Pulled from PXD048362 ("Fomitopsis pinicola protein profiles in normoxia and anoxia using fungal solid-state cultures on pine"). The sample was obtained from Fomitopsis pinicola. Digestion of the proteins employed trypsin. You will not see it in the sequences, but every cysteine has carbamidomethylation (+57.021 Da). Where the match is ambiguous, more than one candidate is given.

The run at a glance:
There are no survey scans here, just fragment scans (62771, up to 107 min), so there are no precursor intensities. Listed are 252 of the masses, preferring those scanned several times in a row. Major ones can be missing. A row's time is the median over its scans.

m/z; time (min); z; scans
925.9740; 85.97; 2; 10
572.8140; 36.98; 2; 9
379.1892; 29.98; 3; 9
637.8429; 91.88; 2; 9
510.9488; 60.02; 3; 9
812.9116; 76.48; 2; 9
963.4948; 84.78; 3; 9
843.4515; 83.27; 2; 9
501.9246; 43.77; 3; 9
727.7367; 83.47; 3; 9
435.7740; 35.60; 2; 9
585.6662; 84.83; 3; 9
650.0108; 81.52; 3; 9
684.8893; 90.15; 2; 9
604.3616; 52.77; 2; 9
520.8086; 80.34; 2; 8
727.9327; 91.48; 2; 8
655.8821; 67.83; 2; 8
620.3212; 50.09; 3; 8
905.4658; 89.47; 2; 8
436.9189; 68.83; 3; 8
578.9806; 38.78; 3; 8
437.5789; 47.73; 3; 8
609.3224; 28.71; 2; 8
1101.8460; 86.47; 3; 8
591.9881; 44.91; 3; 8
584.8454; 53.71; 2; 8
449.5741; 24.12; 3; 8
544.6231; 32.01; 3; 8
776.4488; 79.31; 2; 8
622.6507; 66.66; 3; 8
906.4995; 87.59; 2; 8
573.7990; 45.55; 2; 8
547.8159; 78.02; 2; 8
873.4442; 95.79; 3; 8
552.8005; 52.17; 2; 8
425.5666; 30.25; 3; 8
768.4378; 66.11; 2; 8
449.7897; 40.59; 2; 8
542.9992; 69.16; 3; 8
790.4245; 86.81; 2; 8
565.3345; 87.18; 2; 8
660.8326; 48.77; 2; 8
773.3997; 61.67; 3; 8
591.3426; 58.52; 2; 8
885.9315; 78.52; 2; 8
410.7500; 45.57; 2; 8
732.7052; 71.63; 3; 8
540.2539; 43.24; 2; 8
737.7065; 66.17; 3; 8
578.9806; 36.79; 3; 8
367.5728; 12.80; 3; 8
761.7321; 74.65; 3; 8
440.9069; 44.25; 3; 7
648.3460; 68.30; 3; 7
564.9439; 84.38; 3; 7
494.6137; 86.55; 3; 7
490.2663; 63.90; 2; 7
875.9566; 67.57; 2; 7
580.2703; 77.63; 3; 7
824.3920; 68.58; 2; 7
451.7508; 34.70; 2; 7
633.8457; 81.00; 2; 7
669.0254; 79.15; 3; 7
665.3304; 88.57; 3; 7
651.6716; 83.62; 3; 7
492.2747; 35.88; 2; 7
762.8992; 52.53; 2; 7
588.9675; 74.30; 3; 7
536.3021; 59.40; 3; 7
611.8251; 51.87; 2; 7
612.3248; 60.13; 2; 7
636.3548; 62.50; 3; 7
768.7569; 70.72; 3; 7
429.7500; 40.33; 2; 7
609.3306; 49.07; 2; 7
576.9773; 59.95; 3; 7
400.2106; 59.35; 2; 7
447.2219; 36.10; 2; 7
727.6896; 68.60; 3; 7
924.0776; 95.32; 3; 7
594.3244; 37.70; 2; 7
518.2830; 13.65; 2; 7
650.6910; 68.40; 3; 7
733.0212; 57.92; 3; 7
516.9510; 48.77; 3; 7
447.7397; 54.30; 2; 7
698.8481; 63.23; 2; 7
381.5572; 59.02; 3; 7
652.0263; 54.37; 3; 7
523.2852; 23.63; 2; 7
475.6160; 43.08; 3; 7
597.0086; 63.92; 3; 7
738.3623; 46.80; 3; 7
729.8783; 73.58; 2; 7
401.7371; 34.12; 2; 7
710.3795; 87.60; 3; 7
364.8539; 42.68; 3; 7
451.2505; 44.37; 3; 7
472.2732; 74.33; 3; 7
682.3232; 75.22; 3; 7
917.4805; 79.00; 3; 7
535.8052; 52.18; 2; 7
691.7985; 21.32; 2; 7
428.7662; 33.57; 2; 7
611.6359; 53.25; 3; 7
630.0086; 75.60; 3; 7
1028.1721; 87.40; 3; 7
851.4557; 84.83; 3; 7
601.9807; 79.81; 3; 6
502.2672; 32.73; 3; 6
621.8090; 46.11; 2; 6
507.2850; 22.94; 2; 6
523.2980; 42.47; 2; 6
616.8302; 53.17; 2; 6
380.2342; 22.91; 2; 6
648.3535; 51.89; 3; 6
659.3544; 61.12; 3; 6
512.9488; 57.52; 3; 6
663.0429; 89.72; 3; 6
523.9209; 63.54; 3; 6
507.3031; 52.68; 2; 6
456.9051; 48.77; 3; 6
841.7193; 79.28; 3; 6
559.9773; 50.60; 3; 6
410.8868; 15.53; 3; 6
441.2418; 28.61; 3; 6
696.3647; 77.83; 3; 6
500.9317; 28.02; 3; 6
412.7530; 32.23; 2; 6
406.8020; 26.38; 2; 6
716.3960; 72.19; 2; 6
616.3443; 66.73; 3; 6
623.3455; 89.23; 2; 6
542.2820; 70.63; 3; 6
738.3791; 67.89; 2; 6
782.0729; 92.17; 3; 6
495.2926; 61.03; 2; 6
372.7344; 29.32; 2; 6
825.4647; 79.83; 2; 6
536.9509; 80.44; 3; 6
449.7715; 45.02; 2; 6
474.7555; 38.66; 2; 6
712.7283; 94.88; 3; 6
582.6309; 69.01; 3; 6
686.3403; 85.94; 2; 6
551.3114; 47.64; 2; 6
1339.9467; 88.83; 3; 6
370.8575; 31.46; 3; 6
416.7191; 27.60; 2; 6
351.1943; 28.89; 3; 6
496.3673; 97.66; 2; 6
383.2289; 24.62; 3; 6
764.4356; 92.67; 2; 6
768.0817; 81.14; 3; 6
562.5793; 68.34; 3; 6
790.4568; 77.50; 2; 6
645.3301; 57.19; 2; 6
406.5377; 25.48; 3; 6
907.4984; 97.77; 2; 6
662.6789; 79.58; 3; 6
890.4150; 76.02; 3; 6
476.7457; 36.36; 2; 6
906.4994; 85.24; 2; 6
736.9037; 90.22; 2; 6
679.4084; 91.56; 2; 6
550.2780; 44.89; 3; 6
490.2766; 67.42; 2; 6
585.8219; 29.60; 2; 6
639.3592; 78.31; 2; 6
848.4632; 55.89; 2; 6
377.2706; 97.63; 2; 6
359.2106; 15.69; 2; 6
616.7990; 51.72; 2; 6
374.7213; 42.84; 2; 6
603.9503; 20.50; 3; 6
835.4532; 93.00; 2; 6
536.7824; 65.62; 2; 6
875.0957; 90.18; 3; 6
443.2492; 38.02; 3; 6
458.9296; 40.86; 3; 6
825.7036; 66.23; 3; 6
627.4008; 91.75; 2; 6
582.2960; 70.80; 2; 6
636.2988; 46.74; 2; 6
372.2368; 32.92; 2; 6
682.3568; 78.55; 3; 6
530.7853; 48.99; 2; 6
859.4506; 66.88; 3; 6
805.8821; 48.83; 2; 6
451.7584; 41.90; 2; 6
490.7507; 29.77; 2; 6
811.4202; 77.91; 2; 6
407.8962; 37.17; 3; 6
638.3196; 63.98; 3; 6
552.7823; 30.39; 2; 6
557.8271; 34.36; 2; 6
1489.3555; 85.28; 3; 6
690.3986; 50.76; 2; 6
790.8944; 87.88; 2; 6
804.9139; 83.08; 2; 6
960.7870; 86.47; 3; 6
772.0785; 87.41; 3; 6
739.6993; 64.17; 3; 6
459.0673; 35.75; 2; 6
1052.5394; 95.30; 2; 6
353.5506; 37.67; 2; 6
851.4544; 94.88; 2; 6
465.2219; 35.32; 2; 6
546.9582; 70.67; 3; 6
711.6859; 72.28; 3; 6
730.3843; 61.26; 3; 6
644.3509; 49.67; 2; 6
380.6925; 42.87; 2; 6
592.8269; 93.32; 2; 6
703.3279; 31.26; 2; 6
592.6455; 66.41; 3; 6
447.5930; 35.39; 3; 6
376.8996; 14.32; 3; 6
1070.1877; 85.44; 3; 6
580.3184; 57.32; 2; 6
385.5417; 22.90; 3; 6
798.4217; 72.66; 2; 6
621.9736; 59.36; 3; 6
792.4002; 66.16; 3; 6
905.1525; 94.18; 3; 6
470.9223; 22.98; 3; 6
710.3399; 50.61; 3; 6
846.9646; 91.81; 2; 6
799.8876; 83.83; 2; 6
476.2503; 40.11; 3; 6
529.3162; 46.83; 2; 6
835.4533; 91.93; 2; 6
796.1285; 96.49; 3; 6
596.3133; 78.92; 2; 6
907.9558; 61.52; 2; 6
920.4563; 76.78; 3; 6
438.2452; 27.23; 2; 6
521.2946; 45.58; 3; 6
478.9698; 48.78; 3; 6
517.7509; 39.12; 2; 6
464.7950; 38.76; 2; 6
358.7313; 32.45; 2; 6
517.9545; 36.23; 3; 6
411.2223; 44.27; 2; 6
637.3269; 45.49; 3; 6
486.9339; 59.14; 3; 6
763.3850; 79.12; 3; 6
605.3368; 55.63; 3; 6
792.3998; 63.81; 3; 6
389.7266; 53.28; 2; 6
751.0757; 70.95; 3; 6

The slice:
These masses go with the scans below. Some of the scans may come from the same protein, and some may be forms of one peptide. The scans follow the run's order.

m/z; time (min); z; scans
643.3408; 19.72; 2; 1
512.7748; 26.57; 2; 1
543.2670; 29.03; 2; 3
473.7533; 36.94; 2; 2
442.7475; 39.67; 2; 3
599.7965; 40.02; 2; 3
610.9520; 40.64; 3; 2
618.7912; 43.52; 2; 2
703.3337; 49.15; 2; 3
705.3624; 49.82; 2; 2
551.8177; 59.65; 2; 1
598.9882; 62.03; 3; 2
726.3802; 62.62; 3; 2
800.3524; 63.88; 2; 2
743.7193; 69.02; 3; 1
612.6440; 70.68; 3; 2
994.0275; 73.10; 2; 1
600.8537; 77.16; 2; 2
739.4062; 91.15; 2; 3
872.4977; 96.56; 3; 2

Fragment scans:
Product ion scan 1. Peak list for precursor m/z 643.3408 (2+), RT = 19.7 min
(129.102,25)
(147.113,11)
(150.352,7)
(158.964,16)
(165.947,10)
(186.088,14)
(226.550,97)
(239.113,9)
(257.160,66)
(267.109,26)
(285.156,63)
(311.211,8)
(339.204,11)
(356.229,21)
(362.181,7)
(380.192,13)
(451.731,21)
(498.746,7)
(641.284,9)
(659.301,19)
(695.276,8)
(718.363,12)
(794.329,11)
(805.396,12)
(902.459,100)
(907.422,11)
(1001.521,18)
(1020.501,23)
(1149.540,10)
Assignment: AGGVVPSSTGSAAPK
Probability correct: 0.90
Not ruled out: none
Identified fragments:
- y1-H2O+, 129.102
- y1+, 147.113
- b3+, 186.088
- a4+, 257.160
- b4+, 285.156
- y10++, 451.731
- y8+, 718.363
- y9+, 805.396
- y10+, 902.459
- y11+, 1001.521
Apparently also in the isolation window: HELIVSCGEDK [z=2] - b2+ 267.109, b3+ 380.192, y7+ 794.329, y8+ 907.422, y9+ 1020.501, y10+ 1149.540

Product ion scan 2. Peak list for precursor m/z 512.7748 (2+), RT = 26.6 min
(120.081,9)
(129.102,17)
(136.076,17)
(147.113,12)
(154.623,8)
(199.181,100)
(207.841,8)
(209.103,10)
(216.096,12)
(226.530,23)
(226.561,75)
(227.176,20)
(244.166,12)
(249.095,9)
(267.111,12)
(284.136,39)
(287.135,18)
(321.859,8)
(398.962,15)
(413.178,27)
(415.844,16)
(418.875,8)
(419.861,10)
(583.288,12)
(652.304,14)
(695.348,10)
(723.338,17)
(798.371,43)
Assignment: LITNAVEHAG
Probability correct: 0.90
Not ruled out: none
Identified fragments:
- a2+, 199.181
- int. HA, 209.103
- b2+, 227.176
- int. EH, 267.111
- y3+, 284.136
- int. TNA, 287.135
- y4+, 413.178
- y6+, 583.288
- y8+, 798.371

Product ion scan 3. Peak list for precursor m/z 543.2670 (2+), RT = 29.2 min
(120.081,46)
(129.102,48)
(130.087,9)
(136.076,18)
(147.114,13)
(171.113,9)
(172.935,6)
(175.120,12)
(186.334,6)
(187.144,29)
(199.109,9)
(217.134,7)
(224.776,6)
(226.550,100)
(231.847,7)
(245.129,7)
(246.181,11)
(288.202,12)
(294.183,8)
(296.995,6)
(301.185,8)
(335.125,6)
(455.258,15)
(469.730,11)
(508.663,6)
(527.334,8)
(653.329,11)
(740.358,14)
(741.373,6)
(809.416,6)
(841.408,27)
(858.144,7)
Assignment: FPTSSASNFK
Probability correct: 0.99
Not ruled out: none
Identified fragments:
- Imm-F, 120.081
- y1-H2O+, 129.102
- y1-NH3+, 130.087
- y1+, 147.114
- a2+, 217.134
- b2+, 245.129
- y2+, 294.183
- y9++, 469.730
- y6+, 653.329
- y7+, 740.358
- y8+, 841.408

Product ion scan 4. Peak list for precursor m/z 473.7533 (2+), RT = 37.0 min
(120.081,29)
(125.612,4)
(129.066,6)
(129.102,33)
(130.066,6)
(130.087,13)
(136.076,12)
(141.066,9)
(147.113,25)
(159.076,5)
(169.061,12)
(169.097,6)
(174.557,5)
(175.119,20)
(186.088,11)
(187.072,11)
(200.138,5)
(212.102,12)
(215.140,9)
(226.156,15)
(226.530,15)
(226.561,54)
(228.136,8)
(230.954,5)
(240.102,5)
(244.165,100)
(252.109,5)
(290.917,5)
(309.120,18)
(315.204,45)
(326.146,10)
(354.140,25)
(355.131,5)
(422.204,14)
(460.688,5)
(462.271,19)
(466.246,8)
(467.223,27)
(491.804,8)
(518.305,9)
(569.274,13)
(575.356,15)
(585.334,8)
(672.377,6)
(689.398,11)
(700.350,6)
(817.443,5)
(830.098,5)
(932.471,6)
Assignment: EGANLFAPK
Probability correct: 0.99
Not ruled out: none
Identified fragments:
- Imm-F, 120.081
- int. GA, 129.066
- y1-H2O+, 129.102
- y1-NH3+, 130.087
- y1+, 147.113
- a2+, 159.076
- b2-H2O+, 169.061
- int. AP, 169.097
- int. AN, 186.088
- b2+, 187.072
- int. NL-CO, 200.138
- y2-H2O+, 226.156
- int. NL, 228.136
- y2+, 244.165
- y3+, 315.204
- b4-H2O+, 354.140
- y4+, 462.271
- b5-H2O+, 467.223
- y5+, 575.356
- y6-NH3+, 672.377
- y6+, 689.398

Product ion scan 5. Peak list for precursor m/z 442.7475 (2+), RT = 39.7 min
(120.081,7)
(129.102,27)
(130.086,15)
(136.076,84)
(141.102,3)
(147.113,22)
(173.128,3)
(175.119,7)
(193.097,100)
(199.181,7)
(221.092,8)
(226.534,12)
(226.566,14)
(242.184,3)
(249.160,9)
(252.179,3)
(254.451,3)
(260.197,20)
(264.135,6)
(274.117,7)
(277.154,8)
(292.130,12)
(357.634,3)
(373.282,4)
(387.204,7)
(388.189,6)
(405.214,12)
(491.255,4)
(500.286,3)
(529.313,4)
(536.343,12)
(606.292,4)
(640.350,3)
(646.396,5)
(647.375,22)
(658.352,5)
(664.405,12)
Assignment: GYQYILK
Probability correct: 0.99
Not ruled out: none
Identified fragments:
- y1-H2O+, 129.102
- y1-NH3+, 130.086
- Imm-Y, 136.076
- y1+, 147.113
- a2+, 193.097
- b2+, 221.092
- y2-H2O+, 242.184
- int. YI-CO, 249.160
- y2+, 260.197
- int. YQ-CO, 264.135
- int. YI, 277.154
- int. YQ, 292.130
- y3+, 373.282
- int. QYI, 405.214
- y4+, 536.343
- y5-NH3+, 647.375
- y5+, 664.405

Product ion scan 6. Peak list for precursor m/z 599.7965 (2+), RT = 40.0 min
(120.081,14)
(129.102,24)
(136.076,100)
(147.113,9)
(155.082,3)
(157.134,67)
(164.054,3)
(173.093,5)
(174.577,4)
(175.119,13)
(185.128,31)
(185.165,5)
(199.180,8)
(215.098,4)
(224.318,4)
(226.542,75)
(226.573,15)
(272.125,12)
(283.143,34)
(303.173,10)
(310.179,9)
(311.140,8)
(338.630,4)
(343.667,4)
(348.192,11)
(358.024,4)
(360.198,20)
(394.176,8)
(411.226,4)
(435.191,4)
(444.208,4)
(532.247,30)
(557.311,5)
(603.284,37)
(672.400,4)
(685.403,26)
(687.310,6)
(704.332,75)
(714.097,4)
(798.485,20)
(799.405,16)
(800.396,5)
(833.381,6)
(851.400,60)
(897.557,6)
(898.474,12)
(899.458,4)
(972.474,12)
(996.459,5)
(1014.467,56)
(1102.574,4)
Assignment: AIYFTAGDNAR
Probability correct: 0.99
Not ruled out: none
Identified fragments:
- Imm-F, 120.081
- Imm-Y, 136.076
- int. TA-H2O, 155.082
- a2+, 157.134
- int. TA, 173.093
- y1+, 175.119
- b2+, 185.128
- int. YF-CO, 283.143
- int. YF, 311.140
- y7-H2O++, 343.667
- b3+, 348.192
- y3+, 360.198
- y5+, 532.247
- y6+, 603.284
- y7-NH3+, 687.310
- y7+, 704.332
- y8+, 851.400
- y9-H2O+, 996.459
- y9+, 1014.467

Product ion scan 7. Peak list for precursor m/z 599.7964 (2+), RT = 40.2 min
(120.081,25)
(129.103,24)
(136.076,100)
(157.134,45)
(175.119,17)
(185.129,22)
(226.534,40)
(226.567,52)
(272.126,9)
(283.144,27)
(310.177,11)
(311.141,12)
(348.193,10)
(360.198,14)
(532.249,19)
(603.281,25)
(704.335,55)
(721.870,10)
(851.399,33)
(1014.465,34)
Same precursor as scan 6 and at about the same time. The peaks in common include scan 6's b3+, y1+, y3+, y5+, y6+, y7+, y8+ and y9+.
Assignment: AIYFTAGDNAR
Probability correct: 0.99
Not ruled out: none
Identified fragments:
- Imm-F, 120.081
- Imm-Y, 136.076
- a2+, 157.134
- y1+, 175.119
- b2+, 185.129
- int. YF-CO, 283.144
- int. YF, 311.141
- b3+, 348.193
- y3+, 360.198
- y5+, 532.249
- y6+, 603.281
- y7+, 704.335
- y8+, 851.399
- y9+, 1014.465

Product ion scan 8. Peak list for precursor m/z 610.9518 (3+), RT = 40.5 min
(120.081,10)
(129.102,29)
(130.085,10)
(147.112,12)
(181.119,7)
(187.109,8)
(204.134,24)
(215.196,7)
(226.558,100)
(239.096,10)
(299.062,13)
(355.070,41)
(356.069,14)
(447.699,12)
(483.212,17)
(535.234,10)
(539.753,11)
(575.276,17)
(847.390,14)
Assignment: HWDRSPDALAFSEDGK
Probability correct: 0.99
Not ruled out: none
Identified fragments:
- Imm-F, 120.081
- y1-H2O+, 129.102
- y1-NH3+, 130.085
- y1+, 147.112
- y2-NH3+, 187.109
- y2+, 204.134
- b7++, 447.699
- b8++, 483.212
- y5+, 535.234
- b9++, 539.753
- b10++, 575.276
- y15++, 847.390

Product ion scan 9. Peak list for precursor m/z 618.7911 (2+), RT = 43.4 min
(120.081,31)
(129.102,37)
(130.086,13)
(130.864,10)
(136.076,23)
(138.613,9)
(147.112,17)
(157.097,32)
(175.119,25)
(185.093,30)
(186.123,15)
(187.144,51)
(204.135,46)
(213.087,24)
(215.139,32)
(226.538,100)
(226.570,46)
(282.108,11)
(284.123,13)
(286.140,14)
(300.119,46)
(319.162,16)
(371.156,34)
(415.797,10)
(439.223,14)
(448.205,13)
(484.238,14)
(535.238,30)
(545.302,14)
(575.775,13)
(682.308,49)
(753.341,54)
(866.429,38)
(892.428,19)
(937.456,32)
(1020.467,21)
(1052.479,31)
Relative to scan 8, this peptide measures about 594.27 Da lighter. The peaks in common include that scan's y1+, y2+ and y5+.
Assignment: SPDALAFSEDGK
Probability correct: 0.99
Not ruled out: none
Identified fragments:
- Imm-F, 120.081
- y1-H2O+, 129.102
- y1-NH3+, 130.086
- y1+, 147.112
- a2+, 157.097
- b2+, 185.093
- y2-H2O+, 186.123
- y2+, 204.135
- int. PD, 213.087
- b3-H2O+, 282.108
- int. PDA, 284.123
- b3+, 300.119
- y3+, 319.162
- b4+, 371.156
- y4+, 448.205
- b5+, 484.238
- y5+, 535.238
- y6+, 682.308
- y7+, 753.341
- y8+, 866.429
- y9+, 937.456
- y10+, 1052.479

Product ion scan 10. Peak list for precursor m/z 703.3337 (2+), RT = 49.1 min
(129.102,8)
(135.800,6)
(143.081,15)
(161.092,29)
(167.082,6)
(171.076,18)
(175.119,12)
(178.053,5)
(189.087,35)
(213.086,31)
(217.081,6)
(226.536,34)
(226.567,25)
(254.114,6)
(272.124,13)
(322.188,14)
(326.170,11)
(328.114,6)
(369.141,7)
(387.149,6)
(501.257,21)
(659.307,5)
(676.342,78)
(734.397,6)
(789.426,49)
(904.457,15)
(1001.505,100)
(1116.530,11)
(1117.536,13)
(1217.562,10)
Assignment: STTDPDLPQEFR
Probability correct: 0.99
Not ruled out: none
Identified fragments:
- a2+, 161.092
- b2-H2O+, 171.076
- y1+, 175.119
- b2+, 189.087
- int. DP, 213.086
- int. TD, 217.081
- b3-H2O+, 272.124
- y2+, 322.188
- int. PDL, 326.170
- int. DPD, 328.114
- b4-H2O+, 387.149
- y8++, 501.257
- y5+, 676.342
- y6+, 789.426
- y7+, 904.457
- y8+, 1001.505
- y9+, 1116.530
- y9+ iso1, 1117.536

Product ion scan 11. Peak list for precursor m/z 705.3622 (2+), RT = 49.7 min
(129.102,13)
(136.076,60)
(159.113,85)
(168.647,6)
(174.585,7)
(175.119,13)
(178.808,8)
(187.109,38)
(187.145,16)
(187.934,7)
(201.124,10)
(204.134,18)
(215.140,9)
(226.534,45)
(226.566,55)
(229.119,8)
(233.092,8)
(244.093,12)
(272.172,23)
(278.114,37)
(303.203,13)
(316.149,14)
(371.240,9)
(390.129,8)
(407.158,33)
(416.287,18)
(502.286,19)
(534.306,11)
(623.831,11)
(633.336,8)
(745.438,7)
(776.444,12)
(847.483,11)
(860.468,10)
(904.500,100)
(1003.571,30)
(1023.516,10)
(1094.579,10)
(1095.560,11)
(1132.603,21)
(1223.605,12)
Assignment: SVEAYDETVIVGK
Probability correct: 0.99
Not ruled out: none
Identified fragments:
- y1-H2O+, 129.102
- Imm-Y, 136.076
- a2+, 159.113
- b2+, 187.109
- y2+, 204.134
- y3+, 303.203
- b3+, 316.149
- y4+, 416.287
- y7+, 745.438
- y8+, 860.468
- y9+, 1023.516
- y10+, 1094.579
- y11+, 1223.605

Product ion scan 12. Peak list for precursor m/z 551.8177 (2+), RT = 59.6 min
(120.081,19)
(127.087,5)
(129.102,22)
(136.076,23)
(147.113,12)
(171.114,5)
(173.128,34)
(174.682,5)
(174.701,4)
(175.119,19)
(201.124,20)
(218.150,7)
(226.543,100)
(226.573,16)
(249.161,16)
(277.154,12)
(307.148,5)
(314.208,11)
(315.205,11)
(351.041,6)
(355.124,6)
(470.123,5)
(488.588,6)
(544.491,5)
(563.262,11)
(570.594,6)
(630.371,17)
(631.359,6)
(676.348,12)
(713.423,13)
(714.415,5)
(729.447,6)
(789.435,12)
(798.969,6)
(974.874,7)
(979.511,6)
Assignment: SLLLLAANCK
Probability correct: 0.99
Not ruled out: none
Identified fragments:
- y1-H2O+, 129.102
- y1+, 147.113
- a2+, 173.128
- b2+, 201.124
- y2+, 307.148
- b3+, 314.208
- y5+, 563.262
- y6+, 676.348
- y7+, 789.435

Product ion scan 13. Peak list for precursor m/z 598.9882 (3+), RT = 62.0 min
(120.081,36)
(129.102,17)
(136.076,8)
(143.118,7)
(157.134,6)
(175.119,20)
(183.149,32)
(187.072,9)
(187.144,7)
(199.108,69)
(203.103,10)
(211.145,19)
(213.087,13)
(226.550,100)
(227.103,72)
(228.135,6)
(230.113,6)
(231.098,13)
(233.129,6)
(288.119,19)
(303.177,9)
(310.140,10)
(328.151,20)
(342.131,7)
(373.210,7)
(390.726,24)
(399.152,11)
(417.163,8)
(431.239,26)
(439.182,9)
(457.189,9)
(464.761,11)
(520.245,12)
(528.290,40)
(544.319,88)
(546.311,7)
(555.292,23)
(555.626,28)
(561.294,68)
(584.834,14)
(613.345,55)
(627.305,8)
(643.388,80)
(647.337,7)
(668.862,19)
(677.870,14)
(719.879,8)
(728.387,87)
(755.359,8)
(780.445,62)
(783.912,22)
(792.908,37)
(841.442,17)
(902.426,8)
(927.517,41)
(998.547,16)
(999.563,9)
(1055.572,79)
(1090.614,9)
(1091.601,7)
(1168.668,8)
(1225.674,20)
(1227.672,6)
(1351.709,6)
Assignment: LPETEGIGAFHVLQQR
Probability correct: 0.99
Not ruled out: none
Identified fragments:
- Imm-F, 120.081
- y1+, 175.119
- a2+, 183.149
- int. EG, 187.072
- int. PE-CO, 199.108
- int. ET-CO, 203.103
- b2+, 211.145
- int. ET-H2O, 213.087
- int. PE, 227.103
- int. GIG, 228.135
- int. ET, 231.098
- int. TEG, 288.119
- y2+, 303.177
- int. PET-H2O, 310.140
- int. PET, 328.151
- y6++, 390.726
- int. ETEG, 417.163
- y3+, 431.239
- int. PETE, 457.189
- y9++, 528.290
- y4+, 544.319
- y15+++, 561.294
- y10++, 584.834
- y11++, 613.345
- b6+, 627.305
- y5+, 643.388
- y12-H2O++, 668.862
- y12++, 677.870
- y13-NH3++, 719.879
- y13++, 728.387
- y6+, 780.445
- y14-H2O++, 783.912
- y14++, 792.908
- y15++, 841.442
- y7+, 927.517
- y8+, 998.547
- y9+, 1055.572
- y10+, 1168.668
- y11+, 1225.674

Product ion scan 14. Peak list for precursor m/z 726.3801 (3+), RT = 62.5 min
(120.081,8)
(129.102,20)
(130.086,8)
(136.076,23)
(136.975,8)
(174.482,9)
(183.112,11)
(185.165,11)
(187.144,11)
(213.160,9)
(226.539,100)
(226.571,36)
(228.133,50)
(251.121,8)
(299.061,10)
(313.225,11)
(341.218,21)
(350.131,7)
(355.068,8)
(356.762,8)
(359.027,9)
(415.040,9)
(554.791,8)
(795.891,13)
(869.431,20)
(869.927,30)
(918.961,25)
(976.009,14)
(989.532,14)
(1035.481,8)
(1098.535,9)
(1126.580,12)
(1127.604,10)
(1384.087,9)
Assignment: AGVLVFSDYVHTDGDLKNVK
Probability correct: 0.90
Not ruled out: none
Identified fragments:
- Imm-F, 120.081
- y1-H2O+, 129.102
- y1-NH3+, 130.086
- Imm-Y, 136.076
- b3+, 228.133
- a4+, 313.225
- b4+, 341.218
- y10-H2O++, 554.791
- y14++, 795.891
- y15++, 869.431
- y15++ iso1, 869.927
- y16++, 918.961
- y9+, 989.532
- y10+, 1126.580

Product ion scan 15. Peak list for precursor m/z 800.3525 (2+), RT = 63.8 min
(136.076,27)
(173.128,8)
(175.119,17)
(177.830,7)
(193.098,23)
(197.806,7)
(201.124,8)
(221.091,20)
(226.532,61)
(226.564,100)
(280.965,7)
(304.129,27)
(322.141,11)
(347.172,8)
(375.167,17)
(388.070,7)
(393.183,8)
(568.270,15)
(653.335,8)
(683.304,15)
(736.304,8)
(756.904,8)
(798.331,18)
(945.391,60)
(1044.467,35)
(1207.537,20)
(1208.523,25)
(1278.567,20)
Assignment: GYTAYVFDDTYER
Probability correct: 0.99
Not ruled out: none
Identified fragments:
- Imm-Y, 136.076
- y1+, 175.119
- a2+, 193.098
- b2+, 221.091
- b3-H2O+, 304.129
- b3+, 322.141
- b4-H2O+, 375.167
- b4+, 393.183
- y4+, 568.270
- y5+, 683.304
- y6+, 798.331
- y7+, 945.391
- y8+, 1044.467
- y9+, 1207.537
- y10+, 1278.567

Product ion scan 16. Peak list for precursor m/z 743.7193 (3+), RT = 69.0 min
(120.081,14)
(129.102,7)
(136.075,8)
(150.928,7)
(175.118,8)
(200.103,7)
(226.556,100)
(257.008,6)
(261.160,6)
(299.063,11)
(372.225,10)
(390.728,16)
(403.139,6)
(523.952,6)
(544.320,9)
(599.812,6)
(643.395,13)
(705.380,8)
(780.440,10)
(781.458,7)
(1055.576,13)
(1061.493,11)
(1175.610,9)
Relative to scan 13, this peptide measures about 434.19 Da heavier. Recurring here: that scan's y1+, y4+, y5+, y6+, y6++ and y9+. Shifted by that mass: scan 13's b6+ to 1061.493 (b9+ here).
Assignment: DYRLPETEGIGAFHVLQQR
Probability correct: 0.90
Not ruled out: none
Identified fragments:
- Imm-F, 120.081
- Imm-Y, 136.075
- y1+, 175.118
- y6++, 390.728
- y4+, 544.320
- y5+, 643.395
- y18+++, 705.380
- y6+, 780.440
- y9+, 1055.576
- b9+, 1061.493

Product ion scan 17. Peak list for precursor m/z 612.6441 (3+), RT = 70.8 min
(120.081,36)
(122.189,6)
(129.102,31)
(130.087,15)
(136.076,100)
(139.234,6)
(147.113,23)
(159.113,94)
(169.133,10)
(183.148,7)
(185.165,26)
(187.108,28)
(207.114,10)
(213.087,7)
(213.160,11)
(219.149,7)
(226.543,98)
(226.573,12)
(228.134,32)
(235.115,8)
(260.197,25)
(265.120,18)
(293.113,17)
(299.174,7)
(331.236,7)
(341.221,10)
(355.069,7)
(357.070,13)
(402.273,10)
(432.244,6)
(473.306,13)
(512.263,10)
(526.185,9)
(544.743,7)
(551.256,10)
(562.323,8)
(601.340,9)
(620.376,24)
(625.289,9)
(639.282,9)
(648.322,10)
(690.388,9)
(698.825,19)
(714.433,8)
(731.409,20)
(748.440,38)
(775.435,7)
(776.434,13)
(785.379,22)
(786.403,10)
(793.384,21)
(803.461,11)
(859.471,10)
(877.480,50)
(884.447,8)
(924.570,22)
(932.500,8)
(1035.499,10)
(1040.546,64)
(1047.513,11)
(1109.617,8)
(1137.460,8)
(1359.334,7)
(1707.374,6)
Relative to scan 14, this peptide measures about 341.21 Da lighter. The peaks in common include that scan's b3+ and b4+. Moved by the same mass, divided by the ion's charge: scan 14's y9+ to 648.322 (y6+ here), y10+ to 785.379 (y7+ here), y14++ to 625.289 (y11++ here), y15++ to 698.825 (y12++ here).
Assignment: AGVLVFSDYVHTDGDLK
Probability correct: 0.99
Not ruled out: none
Identified fragments:
- Imm-F, 120.081
- y1-H2O+, 129.102
- y1-NH3+, 130.087
- Imm-Y, 136.076
- y1+, 147.113
- b3+, 228.134
- y2+, 260.197
- b4+, 341.221
- y4+, 432.244
- y11++, 625.289
- y6+, 648.322
- y12++, 698.825
- y7+, 785.379
- y8+, 884.447
- y9+, 1047.513

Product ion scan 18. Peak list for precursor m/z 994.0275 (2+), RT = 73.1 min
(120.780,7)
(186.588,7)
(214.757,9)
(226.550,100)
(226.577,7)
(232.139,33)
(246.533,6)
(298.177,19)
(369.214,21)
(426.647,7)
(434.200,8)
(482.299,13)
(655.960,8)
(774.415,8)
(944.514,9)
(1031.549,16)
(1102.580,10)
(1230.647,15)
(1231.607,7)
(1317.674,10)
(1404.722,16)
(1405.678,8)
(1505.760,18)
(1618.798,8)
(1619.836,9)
Assignment: SPLALTSSGAASGIQVLSN(deam)GR
Probability correct: 0.98
Not ruled out: none
Identified fragments:
- y2+, 232.139
- b3+, 298.177
- b4+, 369.214
- y4+, 434.200
- b5+, 482.299
- y7+, 774.415
- y9+, 944.514
- y10+, 1031.549
- y11+, 1102.580
- y13+, 1230.647
- y14+, 1317.674
- y15+, 1404.722
- y16+, 1505.760

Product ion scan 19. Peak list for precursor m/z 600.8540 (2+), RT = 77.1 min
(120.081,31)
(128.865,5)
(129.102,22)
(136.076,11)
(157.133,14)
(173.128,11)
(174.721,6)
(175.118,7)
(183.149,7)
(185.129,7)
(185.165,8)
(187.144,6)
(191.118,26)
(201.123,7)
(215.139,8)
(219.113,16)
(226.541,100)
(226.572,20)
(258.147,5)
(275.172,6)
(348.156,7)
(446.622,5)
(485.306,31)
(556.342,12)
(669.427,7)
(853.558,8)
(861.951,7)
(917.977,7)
Assignment: AFEALLAPLQK
Probability correct: 0.99
Not ruled out: none
Identified fragments:
- Imm-F, 120.081
- y1-H2O+, 129.102
- a2+, 191.118
- b2+, 219.113
- y2-NH3+, 258.147
- y2+, 275.172
- b3+, 348.156
- y4+, 485.306
- y5+, 556.342
- y6+, 669.427
- y8+, 853.558

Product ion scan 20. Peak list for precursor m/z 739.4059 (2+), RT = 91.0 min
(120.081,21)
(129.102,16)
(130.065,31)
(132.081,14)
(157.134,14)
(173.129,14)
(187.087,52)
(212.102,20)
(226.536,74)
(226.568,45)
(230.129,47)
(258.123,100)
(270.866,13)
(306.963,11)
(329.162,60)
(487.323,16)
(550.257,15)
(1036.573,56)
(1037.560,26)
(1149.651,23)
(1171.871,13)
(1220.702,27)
Assignment: AWALGSEYINLLK
Probability correct: 0.90
Not ruled out: none
Identified fragments:
- y1-H2O+, 129.102
- a2+, 230.129
- b2+, 258.123
- b3+, 329.162
- y4+, 487.323
- y9+, 1036.573
- y10+, 1149.651
- y11+, 1220.702

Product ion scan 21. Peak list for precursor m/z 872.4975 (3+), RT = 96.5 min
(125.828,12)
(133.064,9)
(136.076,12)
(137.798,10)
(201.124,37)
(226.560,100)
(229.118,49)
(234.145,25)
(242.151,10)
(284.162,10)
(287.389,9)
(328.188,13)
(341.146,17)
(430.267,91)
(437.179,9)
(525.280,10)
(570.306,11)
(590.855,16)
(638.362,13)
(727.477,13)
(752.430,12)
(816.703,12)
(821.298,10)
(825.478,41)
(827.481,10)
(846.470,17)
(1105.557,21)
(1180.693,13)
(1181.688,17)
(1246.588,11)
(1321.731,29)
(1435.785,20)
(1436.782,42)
Assignment: DLVELVRPGTGLANPAGDLALIPVSK
Probability correct: 0.90
Not ruled out: none
Identified fragments:
- a2+, 201.124
- b2+, 229.118
- y2+, 234.145
- int. GLA, 242.151
- int. PVS, 284.162
- b3+, 328.188
- int. PAGD, 341.146
- y4+, 430.267
- b5+, 570.306
- y12++, 590.855
- y7+, 727.477
- b7+, 825.478
- y12+, 1180.693
- y12+ iso1, 1181.688
- b13+, 1321.731
- b14+, 1435.785

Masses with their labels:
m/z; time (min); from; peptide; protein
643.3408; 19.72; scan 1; AGGVVPSSTGSAAPK; Adenylyl cyclase-associated protein (S8ETS5)
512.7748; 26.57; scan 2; LITNAVEHAG; Adenylyl cyclase-associated protein (S8ETS5)
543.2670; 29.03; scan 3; FPTSSASNFK; Dipeptidyl-peptidase V (S8EPY5)
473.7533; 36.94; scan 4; EGANLFAPK; Dipeptidyl-peptidase V (S8EPY5)
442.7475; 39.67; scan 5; GYQYILK; Dipeptidyl-peptidase V (S8EPY5)
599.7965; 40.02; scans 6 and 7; AIYFTAGDNAR; Dipeptidyl-peptidase V (S8EPY5)
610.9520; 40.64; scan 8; HWDRSPDALAFSEDGK; Dipeptidyl-peptidase V (S8EPY5)
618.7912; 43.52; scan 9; SPDALAFSEDGK; Dipeptidyl-peptidase V (S8EPY5)
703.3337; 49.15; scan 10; STTDPDLPQEFR; Dipeptidyl-peptidase V (S8EPY5)
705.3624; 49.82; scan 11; SVEAYDETVIVGK; Adenylyl cyclase-associated protein (S8ETS5)
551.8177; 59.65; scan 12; SLLLLAANCK; Adenylyl cyclase-associated protein (S8ETS5)
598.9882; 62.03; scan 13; LPETEGIGAFHVLQQR; Dipeptidyl-peptidase V (S8EPY5)
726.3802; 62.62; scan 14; AGVLVFSDYVHTDGDLKNVK; Dipeptidyl-peptidase V (S8EPY5)
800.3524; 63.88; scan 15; GYTAYVFDDTYER; Dipeptidyl-peptidase V (S8EPY5)
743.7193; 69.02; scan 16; DYRLPETEGIGAFHVLQQR; Dipeptidyl-peptidase V (S8EPY5)
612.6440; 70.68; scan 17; AGVLVFSDYVHTDGDLK; Dipeptidyl-peptidase V (S8EPY5)
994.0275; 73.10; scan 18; SPLALTSSGAASGIQVLSN(deam)GR; Dipeptidyl-peptidase V (S8EPY5)
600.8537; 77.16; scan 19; AFEALLAPLQK; Adenylyl cyclase-associated protein (S8ETS5)
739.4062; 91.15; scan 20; AWALGSEYINLLK; Dipeptidyl-peptidase V (S8EPY5)
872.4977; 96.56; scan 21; DLVELVRPGTGLANPAGDLALIPVSK; Dipeptidyl-peptidase V (S8EPY5)

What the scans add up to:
- Scans 1, 2, 11, 12 and 19: 5 peptides of Adenylyl cyclase-associated protein (FOMPIDRAFT_1110430, S8ETS5, Fomitopsis schrenkii). These scans cover residues 76-88, 120-129, 135-145, 327-341 and 507-516 of its 516 residues.
- Scans 3, 4, 5, 6, 7, 8, 9, 10, 13, 14, 15, 16, 17, 18, 20 and 21: 15 peptides of Dipeptidyl-peptidase V (FOMPIDRAFT_96641, S8EPY5, Fomitopsis schrenkii). These scans cover residues 13-47, 132-141, 146-165, 175-187, 212-224, 334-360, 375-407, 558-564 and 665-683 of its 723 residues.